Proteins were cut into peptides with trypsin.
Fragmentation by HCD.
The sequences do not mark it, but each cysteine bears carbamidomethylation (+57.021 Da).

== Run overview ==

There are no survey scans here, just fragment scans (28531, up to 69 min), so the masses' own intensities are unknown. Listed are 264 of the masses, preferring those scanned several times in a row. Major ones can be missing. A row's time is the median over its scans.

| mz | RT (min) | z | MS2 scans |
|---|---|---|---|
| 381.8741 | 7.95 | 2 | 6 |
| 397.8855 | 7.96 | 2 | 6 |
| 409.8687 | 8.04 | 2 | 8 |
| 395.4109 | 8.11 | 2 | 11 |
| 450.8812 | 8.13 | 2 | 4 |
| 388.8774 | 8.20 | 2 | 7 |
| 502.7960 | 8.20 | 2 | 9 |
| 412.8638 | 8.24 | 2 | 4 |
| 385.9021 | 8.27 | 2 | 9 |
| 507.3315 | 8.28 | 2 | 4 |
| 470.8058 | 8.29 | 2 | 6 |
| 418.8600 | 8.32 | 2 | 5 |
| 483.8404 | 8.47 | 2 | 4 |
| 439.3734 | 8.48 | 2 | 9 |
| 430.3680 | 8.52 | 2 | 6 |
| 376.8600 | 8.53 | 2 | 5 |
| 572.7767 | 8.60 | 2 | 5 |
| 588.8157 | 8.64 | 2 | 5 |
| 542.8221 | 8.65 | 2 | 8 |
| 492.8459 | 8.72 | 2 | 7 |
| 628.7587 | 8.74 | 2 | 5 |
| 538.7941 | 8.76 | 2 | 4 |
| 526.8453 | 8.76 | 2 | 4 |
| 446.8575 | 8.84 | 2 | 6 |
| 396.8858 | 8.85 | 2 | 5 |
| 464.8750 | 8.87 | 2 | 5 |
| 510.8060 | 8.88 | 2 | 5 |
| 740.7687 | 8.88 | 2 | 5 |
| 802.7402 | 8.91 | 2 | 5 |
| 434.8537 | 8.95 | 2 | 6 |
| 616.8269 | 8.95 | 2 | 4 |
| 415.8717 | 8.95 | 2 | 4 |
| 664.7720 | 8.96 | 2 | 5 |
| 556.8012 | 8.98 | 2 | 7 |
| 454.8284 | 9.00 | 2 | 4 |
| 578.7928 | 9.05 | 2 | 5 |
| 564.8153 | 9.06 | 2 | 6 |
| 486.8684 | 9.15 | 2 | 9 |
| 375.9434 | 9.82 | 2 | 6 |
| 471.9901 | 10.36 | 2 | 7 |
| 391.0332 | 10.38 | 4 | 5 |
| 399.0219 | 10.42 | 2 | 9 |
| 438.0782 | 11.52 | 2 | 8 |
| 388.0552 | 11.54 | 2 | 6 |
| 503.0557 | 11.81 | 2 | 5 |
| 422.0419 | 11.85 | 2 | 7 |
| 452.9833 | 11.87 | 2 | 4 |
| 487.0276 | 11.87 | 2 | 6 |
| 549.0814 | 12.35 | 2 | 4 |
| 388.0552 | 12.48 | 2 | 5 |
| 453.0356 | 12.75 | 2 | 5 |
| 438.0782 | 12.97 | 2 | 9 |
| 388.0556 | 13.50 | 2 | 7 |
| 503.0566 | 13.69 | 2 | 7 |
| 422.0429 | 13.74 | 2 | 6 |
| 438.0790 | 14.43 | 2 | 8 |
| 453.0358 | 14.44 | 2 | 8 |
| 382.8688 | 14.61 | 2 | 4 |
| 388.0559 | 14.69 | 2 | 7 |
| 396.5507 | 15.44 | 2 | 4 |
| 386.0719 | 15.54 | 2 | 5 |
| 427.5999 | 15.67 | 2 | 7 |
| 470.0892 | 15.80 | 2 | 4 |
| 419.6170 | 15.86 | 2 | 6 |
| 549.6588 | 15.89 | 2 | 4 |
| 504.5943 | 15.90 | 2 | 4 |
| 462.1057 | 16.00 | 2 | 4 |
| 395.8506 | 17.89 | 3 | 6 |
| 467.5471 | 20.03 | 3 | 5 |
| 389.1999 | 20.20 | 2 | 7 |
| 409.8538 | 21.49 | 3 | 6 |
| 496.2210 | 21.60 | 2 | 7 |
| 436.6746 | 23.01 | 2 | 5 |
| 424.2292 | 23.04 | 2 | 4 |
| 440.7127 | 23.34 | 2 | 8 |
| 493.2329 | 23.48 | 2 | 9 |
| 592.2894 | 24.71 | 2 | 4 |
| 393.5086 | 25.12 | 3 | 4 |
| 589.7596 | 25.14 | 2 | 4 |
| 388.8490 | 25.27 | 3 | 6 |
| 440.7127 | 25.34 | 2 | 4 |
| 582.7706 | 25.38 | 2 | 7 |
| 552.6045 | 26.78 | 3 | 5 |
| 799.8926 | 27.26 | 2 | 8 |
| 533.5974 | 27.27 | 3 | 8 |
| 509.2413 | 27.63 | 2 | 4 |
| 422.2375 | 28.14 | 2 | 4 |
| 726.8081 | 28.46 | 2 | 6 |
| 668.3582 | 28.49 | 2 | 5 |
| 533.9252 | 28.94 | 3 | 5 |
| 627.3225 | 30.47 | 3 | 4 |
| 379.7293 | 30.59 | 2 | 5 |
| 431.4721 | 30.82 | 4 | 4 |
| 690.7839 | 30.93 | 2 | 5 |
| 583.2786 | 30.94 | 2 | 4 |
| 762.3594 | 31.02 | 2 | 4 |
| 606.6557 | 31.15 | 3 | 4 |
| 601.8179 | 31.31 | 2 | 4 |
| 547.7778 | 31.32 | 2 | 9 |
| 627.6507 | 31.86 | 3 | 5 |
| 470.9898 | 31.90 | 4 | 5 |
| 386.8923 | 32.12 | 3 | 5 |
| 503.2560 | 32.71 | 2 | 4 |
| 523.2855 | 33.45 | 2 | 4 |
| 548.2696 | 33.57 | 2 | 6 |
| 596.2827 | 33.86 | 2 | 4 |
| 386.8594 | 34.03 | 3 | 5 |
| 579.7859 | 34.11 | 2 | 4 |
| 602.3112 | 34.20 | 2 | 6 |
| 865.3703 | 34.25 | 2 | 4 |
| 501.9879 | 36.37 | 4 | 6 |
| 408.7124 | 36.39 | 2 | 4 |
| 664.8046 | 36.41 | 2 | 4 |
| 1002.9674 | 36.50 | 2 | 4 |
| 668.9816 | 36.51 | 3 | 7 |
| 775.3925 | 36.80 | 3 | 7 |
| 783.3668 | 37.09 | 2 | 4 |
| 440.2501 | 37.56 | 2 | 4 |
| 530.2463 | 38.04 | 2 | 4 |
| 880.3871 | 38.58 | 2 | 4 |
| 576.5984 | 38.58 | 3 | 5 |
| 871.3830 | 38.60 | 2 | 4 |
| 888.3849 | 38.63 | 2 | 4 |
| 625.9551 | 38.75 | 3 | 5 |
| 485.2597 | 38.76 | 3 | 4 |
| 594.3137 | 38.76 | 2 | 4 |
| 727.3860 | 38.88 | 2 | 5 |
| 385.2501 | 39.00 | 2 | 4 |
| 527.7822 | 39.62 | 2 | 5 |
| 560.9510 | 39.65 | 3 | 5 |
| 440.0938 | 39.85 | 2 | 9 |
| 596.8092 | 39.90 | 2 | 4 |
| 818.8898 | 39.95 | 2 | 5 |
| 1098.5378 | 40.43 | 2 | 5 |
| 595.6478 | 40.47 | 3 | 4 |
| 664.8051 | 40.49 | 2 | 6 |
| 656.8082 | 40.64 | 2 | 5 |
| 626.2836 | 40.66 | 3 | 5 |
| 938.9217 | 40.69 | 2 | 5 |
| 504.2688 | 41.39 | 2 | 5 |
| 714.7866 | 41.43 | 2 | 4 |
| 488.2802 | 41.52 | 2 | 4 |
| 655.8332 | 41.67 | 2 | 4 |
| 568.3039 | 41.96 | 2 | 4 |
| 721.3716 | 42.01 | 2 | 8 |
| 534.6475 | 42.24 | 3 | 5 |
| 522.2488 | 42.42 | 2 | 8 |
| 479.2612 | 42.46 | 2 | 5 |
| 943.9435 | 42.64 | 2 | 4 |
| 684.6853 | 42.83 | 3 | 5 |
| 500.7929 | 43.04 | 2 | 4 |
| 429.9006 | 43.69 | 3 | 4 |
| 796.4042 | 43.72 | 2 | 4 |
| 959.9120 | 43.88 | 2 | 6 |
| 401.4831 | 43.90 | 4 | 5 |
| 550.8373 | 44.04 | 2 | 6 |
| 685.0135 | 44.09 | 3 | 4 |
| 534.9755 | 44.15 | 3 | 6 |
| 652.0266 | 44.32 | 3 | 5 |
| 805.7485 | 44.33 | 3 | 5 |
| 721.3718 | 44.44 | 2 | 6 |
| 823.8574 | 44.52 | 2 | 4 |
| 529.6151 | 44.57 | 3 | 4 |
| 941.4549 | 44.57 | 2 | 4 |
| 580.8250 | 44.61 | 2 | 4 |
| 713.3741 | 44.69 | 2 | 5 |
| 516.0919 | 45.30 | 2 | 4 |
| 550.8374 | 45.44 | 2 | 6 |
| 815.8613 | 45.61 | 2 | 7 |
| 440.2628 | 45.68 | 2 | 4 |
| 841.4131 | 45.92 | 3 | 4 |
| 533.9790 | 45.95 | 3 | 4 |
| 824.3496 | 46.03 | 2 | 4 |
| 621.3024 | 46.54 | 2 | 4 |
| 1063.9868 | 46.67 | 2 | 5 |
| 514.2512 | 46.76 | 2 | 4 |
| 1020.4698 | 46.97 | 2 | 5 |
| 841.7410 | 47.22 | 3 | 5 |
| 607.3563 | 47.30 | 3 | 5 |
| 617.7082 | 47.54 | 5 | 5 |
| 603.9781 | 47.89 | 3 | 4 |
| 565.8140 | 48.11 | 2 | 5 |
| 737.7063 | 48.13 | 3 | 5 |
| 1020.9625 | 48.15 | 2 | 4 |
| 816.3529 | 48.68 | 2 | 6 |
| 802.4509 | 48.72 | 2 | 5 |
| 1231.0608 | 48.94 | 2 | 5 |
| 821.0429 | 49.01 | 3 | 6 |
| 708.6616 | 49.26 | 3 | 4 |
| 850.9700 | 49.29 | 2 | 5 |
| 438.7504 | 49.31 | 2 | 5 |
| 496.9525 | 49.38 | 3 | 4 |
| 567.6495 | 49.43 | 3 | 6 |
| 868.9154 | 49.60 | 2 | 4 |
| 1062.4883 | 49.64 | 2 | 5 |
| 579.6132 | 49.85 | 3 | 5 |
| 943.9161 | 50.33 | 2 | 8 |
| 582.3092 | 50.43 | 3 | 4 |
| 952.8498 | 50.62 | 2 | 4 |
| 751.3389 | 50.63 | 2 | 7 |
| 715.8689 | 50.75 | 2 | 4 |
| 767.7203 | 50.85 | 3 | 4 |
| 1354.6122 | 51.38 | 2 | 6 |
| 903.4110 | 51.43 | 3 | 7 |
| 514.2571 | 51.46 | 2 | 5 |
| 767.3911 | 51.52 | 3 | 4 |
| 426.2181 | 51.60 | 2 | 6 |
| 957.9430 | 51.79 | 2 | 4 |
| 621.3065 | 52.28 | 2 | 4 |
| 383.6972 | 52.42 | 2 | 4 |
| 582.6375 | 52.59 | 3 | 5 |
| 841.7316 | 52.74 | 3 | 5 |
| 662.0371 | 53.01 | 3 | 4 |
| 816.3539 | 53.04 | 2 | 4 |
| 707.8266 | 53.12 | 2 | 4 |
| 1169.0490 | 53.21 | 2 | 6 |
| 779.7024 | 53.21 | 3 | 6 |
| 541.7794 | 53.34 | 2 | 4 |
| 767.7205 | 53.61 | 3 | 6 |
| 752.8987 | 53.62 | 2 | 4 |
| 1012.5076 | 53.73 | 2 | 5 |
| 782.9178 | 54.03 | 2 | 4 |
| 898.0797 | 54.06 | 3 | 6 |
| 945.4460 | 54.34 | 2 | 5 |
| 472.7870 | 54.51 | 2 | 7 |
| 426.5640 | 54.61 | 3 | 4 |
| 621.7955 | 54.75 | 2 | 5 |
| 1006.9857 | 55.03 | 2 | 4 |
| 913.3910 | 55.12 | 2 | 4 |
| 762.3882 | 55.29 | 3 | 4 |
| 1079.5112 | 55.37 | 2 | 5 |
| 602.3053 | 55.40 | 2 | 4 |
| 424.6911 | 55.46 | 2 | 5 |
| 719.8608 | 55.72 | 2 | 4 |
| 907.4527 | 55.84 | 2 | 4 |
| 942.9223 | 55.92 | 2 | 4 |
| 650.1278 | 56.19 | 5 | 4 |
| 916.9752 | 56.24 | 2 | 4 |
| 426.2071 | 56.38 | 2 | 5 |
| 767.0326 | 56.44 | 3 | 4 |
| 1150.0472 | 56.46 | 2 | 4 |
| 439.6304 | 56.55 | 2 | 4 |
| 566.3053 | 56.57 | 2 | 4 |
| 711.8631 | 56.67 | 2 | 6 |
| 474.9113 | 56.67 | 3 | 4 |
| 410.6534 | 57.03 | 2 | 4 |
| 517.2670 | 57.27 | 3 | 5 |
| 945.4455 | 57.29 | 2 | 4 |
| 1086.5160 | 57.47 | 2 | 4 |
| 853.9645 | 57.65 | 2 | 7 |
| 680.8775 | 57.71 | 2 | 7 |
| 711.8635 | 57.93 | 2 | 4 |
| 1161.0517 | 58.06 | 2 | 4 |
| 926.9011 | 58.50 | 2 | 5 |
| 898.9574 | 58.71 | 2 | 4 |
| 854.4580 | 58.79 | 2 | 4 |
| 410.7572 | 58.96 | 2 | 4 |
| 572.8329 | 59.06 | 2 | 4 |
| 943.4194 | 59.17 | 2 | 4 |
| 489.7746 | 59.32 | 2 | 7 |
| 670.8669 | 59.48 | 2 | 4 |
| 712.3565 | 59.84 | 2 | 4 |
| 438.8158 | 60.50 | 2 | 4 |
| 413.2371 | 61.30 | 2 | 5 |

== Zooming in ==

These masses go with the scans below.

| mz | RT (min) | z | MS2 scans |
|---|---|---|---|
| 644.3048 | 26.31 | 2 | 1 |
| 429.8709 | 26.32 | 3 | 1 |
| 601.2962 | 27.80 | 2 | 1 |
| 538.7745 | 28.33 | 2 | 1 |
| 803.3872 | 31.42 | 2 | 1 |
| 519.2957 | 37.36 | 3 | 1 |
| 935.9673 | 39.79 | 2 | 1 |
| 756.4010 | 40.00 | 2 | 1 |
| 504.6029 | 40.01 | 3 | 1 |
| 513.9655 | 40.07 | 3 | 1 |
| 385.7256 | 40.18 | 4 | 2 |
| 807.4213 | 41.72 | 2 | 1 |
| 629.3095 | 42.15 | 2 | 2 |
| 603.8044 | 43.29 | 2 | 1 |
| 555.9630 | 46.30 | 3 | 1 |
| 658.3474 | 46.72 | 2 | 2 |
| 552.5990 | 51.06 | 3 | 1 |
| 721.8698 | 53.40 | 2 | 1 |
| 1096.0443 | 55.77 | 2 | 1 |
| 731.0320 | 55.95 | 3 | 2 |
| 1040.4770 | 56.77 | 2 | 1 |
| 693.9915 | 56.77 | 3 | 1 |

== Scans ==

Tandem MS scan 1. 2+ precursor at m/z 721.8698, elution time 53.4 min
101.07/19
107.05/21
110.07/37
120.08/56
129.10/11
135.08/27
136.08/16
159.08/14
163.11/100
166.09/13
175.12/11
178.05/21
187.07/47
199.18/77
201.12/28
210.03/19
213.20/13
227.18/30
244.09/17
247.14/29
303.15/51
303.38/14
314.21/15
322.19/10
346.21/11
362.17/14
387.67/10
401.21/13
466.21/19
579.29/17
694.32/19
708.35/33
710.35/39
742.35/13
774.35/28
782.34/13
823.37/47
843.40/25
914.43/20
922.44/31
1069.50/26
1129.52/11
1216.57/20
Labelled peaks: y1 166.09, y2 303.15, y3 466.21, y4 579.29, y5 742.35, y6 843.40, y7 914.43, y9 1129.52, y10 1216.57, b2 227.18, b3 314.21, a2 199.18, imm. Q 101.07, imm. H 110.07, imm. F 120.08, imm. Y 136.08
First choice: LLSSQATYLYHF, 99%

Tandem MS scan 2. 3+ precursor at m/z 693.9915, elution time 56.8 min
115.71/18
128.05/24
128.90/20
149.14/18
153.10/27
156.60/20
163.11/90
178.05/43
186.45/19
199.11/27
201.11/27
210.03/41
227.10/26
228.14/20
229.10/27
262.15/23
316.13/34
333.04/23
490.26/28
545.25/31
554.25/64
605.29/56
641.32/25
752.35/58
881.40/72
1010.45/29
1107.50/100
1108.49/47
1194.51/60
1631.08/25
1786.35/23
Labelled peaks: y2 262.15, y4 490.26, y5 605.29, y6 752.35, y7 881.40, y8 1010.45, y9 1107.50, y9^2 554.25, y10 1194.51, b5 545.25, b6-NH3 641.32, internal-PE-CO 199.11, internal-PM-CO 201.11, internal-PE 227.10, internal-PM 229.10, internal-PMS 316.13
First choice: TTDNLLPMSPEEFDEVSR, 99%

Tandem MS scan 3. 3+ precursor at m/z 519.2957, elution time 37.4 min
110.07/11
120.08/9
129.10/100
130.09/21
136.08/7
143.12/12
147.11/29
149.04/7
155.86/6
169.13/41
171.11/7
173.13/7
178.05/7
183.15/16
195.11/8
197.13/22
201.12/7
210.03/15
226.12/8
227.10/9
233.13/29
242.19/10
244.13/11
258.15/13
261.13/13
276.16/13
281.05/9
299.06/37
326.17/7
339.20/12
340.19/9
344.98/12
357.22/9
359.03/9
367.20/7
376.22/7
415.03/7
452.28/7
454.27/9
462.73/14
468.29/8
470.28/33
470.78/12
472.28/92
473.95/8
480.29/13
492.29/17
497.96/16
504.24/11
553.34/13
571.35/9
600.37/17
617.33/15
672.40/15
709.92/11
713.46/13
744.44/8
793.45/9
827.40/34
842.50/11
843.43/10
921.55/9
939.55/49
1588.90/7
Labelled peaks: y1 147.11, y2 276.16, y4 472.28, y5 600.37, y6 713.46, y7 842.50, y8 939.55, y8^2 470.28, b2 261.13, b4 504.24, b5 617.33, b7 843.43, y1-H2O 129.10, y1-NH3 130.09, y2-H2O 258.15, y3-H2O 357.22, y4-H2O 454.27, y8-H2O 921.55, b2-CH4SO 197.13, b5-CH4SO 553.34, a2 233.13, internal-LPE 340.19
First choice: M[Oxidation]LDKLPELKPVEK, 99%

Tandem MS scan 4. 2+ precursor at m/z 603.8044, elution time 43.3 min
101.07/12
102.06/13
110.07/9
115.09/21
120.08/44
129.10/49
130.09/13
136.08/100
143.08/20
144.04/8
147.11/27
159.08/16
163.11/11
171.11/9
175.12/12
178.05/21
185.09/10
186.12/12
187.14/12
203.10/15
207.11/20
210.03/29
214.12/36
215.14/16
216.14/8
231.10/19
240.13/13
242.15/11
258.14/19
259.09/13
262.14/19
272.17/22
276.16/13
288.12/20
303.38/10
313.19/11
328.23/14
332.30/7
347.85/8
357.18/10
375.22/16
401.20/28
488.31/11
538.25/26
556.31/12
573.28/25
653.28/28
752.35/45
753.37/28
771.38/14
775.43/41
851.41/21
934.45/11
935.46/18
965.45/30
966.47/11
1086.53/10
Labelled peaks: y1 147.11, y2 276.16, y4 538.25, y5 653.28, y6 752.35, y7 851.41, y8 965.45, b2 143.08, b3 242.15, y1-H2O 129.10, y1-NH3 130.09, y2-H2O 258.14, a2 115.09, internal-VNV 313.19, imm. E 102.06, imm. F 120.08
First choice: AAVNVVDFDEK, 99%

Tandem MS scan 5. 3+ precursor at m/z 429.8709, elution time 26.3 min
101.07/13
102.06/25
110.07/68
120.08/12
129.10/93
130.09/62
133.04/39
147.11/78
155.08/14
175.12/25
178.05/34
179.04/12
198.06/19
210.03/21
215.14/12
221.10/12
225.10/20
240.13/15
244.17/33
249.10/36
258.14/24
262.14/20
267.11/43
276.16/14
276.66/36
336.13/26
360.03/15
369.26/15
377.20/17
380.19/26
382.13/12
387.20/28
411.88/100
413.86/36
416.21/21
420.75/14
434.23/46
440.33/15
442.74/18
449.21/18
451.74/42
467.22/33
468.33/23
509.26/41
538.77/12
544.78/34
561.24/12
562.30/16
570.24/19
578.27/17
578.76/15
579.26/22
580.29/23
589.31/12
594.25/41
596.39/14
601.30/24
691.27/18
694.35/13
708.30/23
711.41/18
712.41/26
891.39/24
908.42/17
Labelled peaks: y1 147.11, y2 276.16, y3 377.20, y4 434.23, y5 594.25, y6 708.30, y8 908.42, b3 380.19, b4 467.22, b6 694.35, y1-H2O 129.10, y1-NH3 130.09, y2-H2O 258.14, y4-H2O 416.21, y6-NH3 691.27, y8-NH3 891.39, y10-H2O^2 578.76, b4-H2O 449.21, b5-H2O 562.30, a2 215.14, imm. E 102.06, imm. H 110.07, imm. C(cam) 133.04
First choice: IEHSLNCGTEK, 99%

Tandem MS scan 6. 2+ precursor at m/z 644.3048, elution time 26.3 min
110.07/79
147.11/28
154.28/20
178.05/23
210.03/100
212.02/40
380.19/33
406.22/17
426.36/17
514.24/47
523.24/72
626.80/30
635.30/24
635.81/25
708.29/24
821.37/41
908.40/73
Same neutral mass as scan 5, at another charge and at about the same time. Shared peaks include that scan's b3, y1, y6 and y8.
Labelled peaks: y1 147.11, y6 708.29, y7 821.37, y8 908.40, y9^2 523.24, b3 380.19, y9-H2O^2 514.24, precursor-H2O^2 635.30, imm. H 110.07
First choice: IEHSLNCGTEK, 99%

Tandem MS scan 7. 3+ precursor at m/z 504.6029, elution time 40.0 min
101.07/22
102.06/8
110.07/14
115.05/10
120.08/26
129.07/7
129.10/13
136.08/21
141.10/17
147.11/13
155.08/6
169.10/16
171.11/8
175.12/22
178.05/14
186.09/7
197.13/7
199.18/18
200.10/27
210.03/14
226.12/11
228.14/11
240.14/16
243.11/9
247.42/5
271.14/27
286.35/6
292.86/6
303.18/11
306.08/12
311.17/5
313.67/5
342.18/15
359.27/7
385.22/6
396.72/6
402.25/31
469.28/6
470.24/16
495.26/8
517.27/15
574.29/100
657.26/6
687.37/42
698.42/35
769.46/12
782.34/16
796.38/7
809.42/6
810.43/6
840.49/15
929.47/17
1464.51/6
Labelled peaks: y1 175.12, y2 303.18, y3 402.25, y4 517.27, y5 574.29, y6 687.37, y9 929.47, b2 129.07, b3 200.10, b4 271.14, b5 342.18, b6 470.24, y3-NH3 385.22, a2 101.07, internal-GG 115.05, internal-LG 171.11, internal-GQ 186.09, internal-VQ 228.14, internal-GGQ 243.11
First choice: AGAAAQLGGQLGDVQR, 99%

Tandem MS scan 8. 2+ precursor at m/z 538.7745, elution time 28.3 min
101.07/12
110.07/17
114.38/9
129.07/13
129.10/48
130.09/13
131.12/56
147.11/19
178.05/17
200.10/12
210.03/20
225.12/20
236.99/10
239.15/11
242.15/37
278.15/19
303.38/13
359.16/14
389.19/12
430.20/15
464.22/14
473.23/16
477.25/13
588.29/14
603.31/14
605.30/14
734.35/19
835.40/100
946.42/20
Labelled peaks: y1 147.11, y2 278.15, y4 477.25, y5 605.30, y6 734.35, y7 835.40, b2 242.15, y1-H2O 129.10, y1-NH3 130.09, y3-NH3 389.19, y5-NH3 588.29, y8-NH3 946.42, y8-H2O^2 473.23, b2-NH3 225.12, internal-QA 200.10, internal-QTE 359.16, internal-TEQA 430.20, imm. Q 101.07
First choice: LQTEQAQMK, 99%

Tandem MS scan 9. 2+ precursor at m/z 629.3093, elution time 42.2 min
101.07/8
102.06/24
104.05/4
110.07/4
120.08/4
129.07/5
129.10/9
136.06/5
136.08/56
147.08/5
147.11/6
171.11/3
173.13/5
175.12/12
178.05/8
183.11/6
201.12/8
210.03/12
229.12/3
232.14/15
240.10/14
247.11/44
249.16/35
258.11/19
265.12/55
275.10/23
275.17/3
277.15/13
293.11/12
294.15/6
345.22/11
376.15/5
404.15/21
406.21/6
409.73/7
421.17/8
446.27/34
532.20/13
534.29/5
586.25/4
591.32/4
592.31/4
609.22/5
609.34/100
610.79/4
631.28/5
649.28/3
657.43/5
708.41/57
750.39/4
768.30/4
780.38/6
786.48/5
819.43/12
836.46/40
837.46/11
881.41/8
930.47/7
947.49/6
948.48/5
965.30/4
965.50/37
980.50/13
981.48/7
Labelled peaks: y1 175.12, y2 232.14, y3 345.22, y4 446.27, y5 609.34, y6 708.41, y7 836.46, y8 965.50, b2 293.11, b5 649.28, y5-H2O 591.32, y5-NH3 592.31, y7-NH3 819.43, y7-H2O^2 409.73, y8-H2O 947.49, y8-NH3 948.48, b2-H2O 275.10, b3-H2O 404.15, b4-H2O 532.20, b5-H2O 631.28, a1 102.06, a2 265.12, internal-LG 171.11, internal-EQ-H2O 240.10, internal-EQ 258.11, internal-YEQ 421.17, imm. Q 101.07, imm. Y 136.08
First choice: EYEQVYTLGR, 99%

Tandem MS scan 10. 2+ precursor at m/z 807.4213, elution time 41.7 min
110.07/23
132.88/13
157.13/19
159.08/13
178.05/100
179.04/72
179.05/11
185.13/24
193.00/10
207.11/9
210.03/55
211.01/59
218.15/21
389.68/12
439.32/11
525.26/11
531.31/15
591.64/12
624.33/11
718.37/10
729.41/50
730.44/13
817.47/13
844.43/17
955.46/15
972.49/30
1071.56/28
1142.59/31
Labelled peaks: y2 218.15, y5 531.31, y7 729.41, y8 844.43, y9 972.49, y10 1071.56, y11 1142.59, b2 185.13, y9-NH3 955.46, b6-H2O 525.26, b7-H2O 624.33, a2 157.13
First choice: ALGTEAVQDPTAIEAK, 99%

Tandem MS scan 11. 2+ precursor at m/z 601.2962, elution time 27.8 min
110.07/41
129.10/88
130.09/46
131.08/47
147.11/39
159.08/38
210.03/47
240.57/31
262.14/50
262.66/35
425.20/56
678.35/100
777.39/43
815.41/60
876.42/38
Labelled peaks: y1 147.11, y2 262.14, y3 425.20, y6 678.35, y7 815.41, b2 159.08, b8 777.39, y1-H2O 129.10, y1-NH3 130.09, a2 131.08, imm. H 110.07
First choice: SAVEHGPVYDK, 99%

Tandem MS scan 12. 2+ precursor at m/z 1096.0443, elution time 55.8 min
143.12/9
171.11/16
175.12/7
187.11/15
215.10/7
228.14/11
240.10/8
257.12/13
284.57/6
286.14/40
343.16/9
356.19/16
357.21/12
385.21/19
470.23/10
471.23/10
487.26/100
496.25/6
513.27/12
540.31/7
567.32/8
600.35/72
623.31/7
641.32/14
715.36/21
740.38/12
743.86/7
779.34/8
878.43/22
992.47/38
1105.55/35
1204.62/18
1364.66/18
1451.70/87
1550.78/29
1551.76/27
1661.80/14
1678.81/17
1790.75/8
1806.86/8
Labelled peaks: y1 175.12, y4 487.26, y5 600.35, y6 715.36, y7 878.43, y8 992.47, y9 1105.55, y10 1204.62, y11 1364.66, y12 1451.70, y13 1550.78, y14 1678.81, y15 1806.86, b2 171.11, b3 286.14, b4 385.21, b5 513.27, b6 641.32, b7 740.38, y4-NH3 470.23, y14-NH3 1661.80, b5-NH3 496.25, b6-H2O 623.31, a2 143.12, a4 357.21, internal-VS 187.11, internal-DV 215.10, internal-VQ 228.14, internal-QQ 257.12, internal-DVQ 343.16, internal-VQQ 356.19
First choice: GIDVQQVSCVINYDLPTNR, 99%

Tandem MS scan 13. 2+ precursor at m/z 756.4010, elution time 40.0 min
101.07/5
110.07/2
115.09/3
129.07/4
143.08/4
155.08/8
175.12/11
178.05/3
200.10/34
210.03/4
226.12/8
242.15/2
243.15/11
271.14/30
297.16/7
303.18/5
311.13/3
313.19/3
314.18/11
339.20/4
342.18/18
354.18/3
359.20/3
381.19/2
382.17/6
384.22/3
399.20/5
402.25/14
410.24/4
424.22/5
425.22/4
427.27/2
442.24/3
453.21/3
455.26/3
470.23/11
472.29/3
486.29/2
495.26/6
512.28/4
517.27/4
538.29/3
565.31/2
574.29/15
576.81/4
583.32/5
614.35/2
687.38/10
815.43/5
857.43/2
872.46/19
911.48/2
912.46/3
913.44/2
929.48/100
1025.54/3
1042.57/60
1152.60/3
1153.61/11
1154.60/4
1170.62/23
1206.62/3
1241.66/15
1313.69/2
Same neutral mass as scan 7, in a different charge state and at about the same time. Recurring here: scan 7's b6, y1, y2, y3, y4, y5, y6 and y9.
Labelled peaks: y1 175.12, y2 303.18, y3 402.25, y4 517.27, y5 574.29, y6 687.38, y7 815.43, y8 872.46, y9 929.48, y10 1042.57, y11 1170.62, y12 1241.66, b2 129.07, b3 200.10, b4 271.14, b5 342.18, b6 470.23, b7 583.32, y9-NH3 912.46, y10-NH3 1025.54, y11-H2O 1152.60, y11-H2O^2 576.81, b6-NH3 453.21, b7-H2O 565.31, a2 101.07, a4 243.15, a5 314.18, a6 442.24, internal-AA-CO 115.09, internal-AA 143.08, internal-QL 242.15, internal-AQL 313.19, internal-AAQL 384.22
First choice: AGAAAQLGGQLGDVQR, 99%

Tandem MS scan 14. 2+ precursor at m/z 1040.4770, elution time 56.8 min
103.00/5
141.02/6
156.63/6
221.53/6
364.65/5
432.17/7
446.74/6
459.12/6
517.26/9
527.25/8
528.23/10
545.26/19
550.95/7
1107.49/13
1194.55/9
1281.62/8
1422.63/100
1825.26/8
Labelled peaks: y9 1107.49, y10 1194.55, y12 1422.63, b4 432.17, b5 545.26, b5-H2O 527.25, b5-NH3 528.23, a5 517.26
First choice: TTDNLLPMSPEEFDEVSR, 90%

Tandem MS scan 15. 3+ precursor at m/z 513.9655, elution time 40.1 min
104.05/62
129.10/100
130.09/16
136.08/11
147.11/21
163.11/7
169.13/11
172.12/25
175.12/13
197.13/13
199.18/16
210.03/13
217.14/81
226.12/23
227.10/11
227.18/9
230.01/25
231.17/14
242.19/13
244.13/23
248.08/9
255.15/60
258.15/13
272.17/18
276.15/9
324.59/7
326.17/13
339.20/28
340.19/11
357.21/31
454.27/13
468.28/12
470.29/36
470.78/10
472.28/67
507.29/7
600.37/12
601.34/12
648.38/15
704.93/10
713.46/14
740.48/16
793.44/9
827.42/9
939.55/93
Compared with scan 3, the neutral mass is about 15.99 Da lighter. Recurring here: scan 3's y1, y2, y4, y5, y6 and y8. Shifted by that mass: scan 3's b5 to 601.34.
Labelled peaks: y1 147.11, y2 276.15, y4 472.28, y5 600.37, y6 713.46, y8 939.55, y11^2 648.38, y12^2 704.93, b5 601.34, b7 827.42, y1-H2O 129.10, y1-NH3 130.09, y2-H2O 258.15, y3-H2O 357.21, y4-H2O 454.27, a2 217.14, internal-PV-CO 169.13, internal-PV 197.13, internal-PE 227.10, internal-KL 242.19, internal-DK 244.13, internal-PVE 326.17, internal-LPE 340.19, internal-KLPE 468.28, imm. M 104.05
First choice: MLDKLPELKPVEK, 99%

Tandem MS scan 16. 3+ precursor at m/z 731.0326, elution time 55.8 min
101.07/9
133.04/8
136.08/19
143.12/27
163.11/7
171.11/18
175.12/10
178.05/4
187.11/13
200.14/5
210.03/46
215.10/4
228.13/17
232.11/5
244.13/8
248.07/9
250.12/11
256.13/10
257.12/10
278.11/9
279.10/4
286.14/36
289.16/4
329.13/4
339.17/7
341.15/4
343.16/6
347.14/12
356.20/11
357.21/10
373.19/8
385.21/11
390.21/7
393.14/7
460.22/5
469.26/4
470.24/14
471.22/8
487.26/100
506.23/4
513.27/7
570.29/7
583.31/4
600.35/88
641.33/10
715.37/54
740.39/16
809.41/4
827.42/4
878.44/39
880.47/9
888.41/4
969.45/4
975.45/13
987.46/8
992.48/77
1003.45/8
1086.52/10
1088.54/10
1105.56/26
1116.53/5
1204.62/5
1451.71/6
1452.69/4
The same neutral mass as scan 12, in a different charge state and at about the same time. The peaks in common include that scan's y1, y4, y5, y6, y7, y8, y9 and y12.
Labelled peaks: y1 175.12, y2 289.16, y3 390.21, y4 487.26, y4^2 244.13, y5 600.35, y6 715.37, y7 878.44, y8 992.48, y9 1105.56, y12 1451.71, b2 171.11, b3 286.14, b4 385.21, b5 513.27, b6 641.33, b7 740.39, b8 827.42, b9 987.46, b10 1086.52, y4-NH3 470.24, y8-NH3 975.45, y9-NH3 1088.54, b8-H2O 809.41, b9-H2O 969.45, a2 143.12, a4 357.21, internal-VS 187.11, internal-VQ-CO 200.14, internal-DV 215.10, internal-VQ 228.13, internal-SC 248.07, internal-NY-CO 250.12, internal-QQ 257.12, internal-NY 278.11, internal-YD 279.10, internal-VSC-H2O 329.13, internal-DVQ 343.16, internal-VSC 347.14, internal-VQQ 356.20, internal-CVI 373.19, internal-NYD 393.14, internal-SCVI 460.22, internal-DVQQ 471.22, internal-INYD 506.23, imm. Q 101.07, imm. C(cam) 133.04, imm. Y 136.08
First choice: GIDVQQVSCVINYDLPTNR, 99%

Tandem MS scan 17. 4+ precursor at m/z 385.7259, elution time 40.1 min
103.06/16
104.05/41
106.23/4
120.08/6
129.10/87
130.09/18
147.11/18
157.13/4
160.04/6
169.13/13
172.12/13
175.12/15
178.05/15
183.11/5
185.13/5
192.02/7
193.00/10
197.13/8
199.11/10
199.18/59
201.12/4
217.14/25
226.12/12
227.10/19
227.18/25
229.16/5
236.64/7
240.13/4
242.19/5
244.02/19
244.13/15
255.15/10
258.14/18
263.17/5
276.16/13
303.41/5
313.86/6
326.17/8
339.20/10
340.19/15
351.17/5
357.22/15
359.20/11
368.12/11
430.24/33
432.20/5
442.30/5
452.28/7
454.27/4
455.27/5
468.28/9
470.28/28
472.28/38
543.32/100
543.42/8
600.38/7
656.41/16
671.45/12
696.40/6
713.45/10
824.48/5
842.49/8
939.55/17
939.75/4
The same neutral mass as scan 15, in a different charge state and at about the same time. The peaks in common include scan 15's y1, y2, y4, y5, y6 and y8.
Labelled peaks: y1 147.11, y2 276.16, y4 472.28, y4^2 236.64, y5 600.38, y6 713.45, y7 842.49, y8 939.55, y8^2 470.28, y8^3 313.86, y1-H2O 129.10, y1-NH3 130.09, y2-H2O 258.14, y3-H2O 357.22, y4-H2O 454.27, y7-H2O 824.48, a2 217.14, internal-PVE 326.17, internal-LPE 340.19, internal-KLPE 468.28, imm. M 104.05
First choice: MLDKLPELKPVEK, 99%

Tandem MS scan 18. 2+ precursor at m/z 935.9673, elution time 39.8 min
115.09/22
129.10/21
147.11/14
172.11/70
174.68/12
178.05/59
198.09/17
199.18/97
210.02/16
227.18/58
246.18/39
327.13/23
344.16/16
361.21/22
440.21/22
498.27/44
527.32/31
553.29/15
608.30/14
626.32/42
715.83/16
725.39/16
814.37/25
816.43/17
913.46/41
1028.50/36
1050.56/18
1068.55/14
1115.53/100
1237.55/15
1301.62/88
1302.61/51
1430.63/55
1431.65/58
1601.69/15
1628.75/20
Labelled peaks: y1 147.11, y2 246.18, y3 361.21, y4 498.27, y5 626.32, y6 725.39, y8 913.46, y9 1028.50, y10 1115.53, y11 1301.62, y12 1430.63, y12^2 715.83, b2 227.18, y1-H2O 129.10, a2 199.18, y12 13C 1431.65
First choice: LIGREWSDSTVQHDVK as its M+1 isotope, 90%

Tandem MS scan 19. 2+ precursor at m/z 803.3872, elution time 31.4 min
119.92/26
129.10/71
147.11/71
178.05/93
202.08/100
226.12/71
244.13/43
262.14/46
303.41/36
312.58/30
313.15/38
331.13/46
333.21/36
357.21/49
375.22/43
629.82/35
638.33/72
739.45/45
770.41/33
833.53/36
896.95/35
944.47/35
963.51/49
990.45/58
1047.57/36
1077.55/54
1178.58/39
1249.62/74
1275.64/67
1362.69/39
Labelled peaks: y1 147.11, y3 333.21, y9 963.51, y10 1077.55, y12 1275.64, y12^2 638.33, b2 202.08, b3 331.13, y1-H2O 129.10, internal-PTN 313.15
First choice: SNEPTNSNSTQLSVK, 99%

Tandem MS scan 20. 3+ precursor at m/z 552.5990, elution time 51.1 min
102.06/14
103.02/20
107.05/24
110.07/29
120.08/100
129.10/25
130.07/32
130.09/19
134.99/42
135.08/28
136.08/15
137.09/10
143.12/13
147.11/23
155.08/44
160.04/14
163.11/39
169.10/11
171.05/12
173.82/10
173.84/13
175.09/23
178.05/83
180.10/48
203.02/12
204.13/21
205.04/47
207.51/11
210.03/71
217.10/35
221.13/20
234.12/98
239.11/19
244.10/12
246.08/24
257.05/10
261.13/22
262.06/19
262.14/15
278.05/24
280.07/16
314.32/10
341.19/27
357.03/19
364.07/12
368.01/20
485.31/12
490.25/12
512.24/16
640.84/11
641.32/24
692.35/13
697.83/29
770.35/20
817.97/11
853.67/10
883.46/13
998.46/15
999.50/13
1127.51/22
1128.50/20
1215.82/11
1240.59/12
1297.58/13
Labelled peaks: y1 147.11, y2 204.13, y3 341.19, y5 641.32, y6 770.35, y7 883.46, y8 998.46, y9 1127.51, y10 1240.59, y12^2 697.83, y1-H2O 129.10, y1-NH3 130.09, b11-H2O 1297.58, a2 234.12, internal-PGIED 512.24, imm. E 102.06, imm. H 110.07, imm. F 120.08
First choice: NFPGIEDLENWHGK, 99%

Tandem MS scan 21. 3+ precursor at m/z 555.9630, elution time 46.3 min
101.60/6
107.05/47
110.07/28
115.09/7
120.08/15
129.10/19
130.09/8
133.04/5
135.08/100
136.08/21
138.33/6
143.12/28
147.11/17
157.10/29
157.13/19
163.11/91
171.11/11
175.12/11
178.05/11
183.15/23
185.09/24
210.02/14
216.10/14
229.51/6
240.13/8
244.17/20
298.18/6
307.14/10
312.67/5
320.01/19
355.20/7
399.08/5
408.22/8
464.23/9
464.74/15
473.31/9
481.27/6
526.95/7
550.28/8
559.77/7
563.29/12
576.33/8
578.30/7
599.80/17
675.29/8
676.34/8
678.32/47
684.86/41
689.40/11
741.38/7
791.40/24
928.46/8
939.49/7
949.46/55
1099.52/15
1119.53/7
Labelled peaks: y1 175.12, y4 464.23, y5 563.29, y6 678.32, y7 791.40, y8 928.46, y8^2 464.74, y10 1099.52, y10^2 550.28, y11^2 599.80, y13^2 684.86, y14^2 741.38, y15^3 526.95, b2 185.09, b3 298.18, b4 355.20, y13-NH3^2 676.34, a2 157.10, imm. H 110.07
First choice: SPIGLVGNHIDVMTGR, 99%

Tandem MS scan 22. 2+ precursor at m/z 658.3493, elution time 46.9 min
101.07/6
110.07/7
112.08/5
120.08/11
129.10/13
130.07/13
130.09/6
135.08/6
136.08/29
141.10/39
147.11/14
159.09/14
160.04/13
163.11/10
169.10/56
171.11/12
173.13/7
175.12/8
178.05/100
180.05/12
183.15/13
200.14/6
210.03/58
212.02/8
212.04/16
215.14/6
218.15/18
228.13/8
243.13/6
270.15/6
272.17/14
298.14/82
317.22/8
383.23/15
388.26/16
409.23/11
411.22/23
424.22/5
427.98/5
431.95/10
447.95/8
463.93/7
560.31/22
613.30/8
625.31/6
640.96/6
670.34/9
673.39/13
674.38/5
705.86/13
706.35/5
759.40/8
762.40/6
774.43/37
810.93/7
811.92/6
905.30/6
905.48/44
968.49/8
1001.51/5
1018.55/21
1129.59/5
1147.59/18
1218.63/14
Labelled peaks: y1 147.11, y2 218.15, y3 317.22, y4 388.26, y6 560.31, y7 673.39, y8 774.43, y9 905.48, y10 1018.55, y11 1147.59, y12 1218.63, b2 169.10, b3 298.14, b4 411.22, y1-H2O 129.10, y1-NH3 130.09, y2-H2O 200.14, y11-H2O 1129.59, b6-H2O 625.31, a2 141.10, a3 270.15, a4 383.23, internal-IG 171.11, internal-TI 215.14, internal-EI 243.13
First choice: PAEIMTIGDAVAK, 99%

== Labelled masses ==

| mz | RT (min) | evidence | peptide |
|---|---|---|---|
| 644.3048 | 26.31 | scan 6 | IEHSLNCGTEK |
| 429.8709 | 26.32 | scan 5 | IEHSLNCGTEK |
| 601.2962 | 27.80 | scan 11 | SAVEHGPVYDK |
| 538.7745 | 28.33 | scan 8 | LQTEQAQMK |
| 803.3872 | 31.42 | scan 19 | SNEPTNSNSTQLSVK |
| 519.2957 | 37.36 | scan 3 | M[Oxidation]LDKLPELKPVEK |
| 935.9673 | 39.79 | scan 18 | LIGREWSDSTVQHDVK as its M+1 isotope |
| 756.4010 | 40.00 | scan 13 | AGAAAQLGGQLGDVQR |
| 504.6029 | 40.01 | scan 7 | AGAAAQLGGQLGDVQR |
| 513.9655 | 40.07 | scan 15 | MLDKLPELKPVEK |
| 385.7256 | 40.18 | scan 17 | MLDKLPELKPVEK |
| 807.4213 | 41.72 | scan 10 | ALGTEAVQDPTAIEAK |
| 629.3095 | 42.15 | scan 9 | EYEQVYTLGR |
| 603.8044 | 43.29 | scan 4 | AAVNVVDFDEK |
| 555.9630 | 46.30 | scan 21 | SPIGLVGNHIDVMTGR |
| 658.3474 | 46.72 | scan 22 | PAEIMTIGDAVAK |
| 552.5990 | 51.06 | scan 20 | NFPGIEDLENWHGK |
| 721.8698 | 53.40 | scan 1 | LLSSQATYLYHF |
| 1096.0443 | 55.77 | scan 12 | GIDVQQVSCVINYDLPTNR |
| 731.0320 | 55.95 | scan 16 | GIDVQQVSCVINYDLPTNR |
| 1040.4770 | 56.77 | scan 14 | TTDNLLPMSPEEFDEVSR |
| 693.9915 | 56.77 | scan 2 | TTDNLLPMSPEEFDEVSR |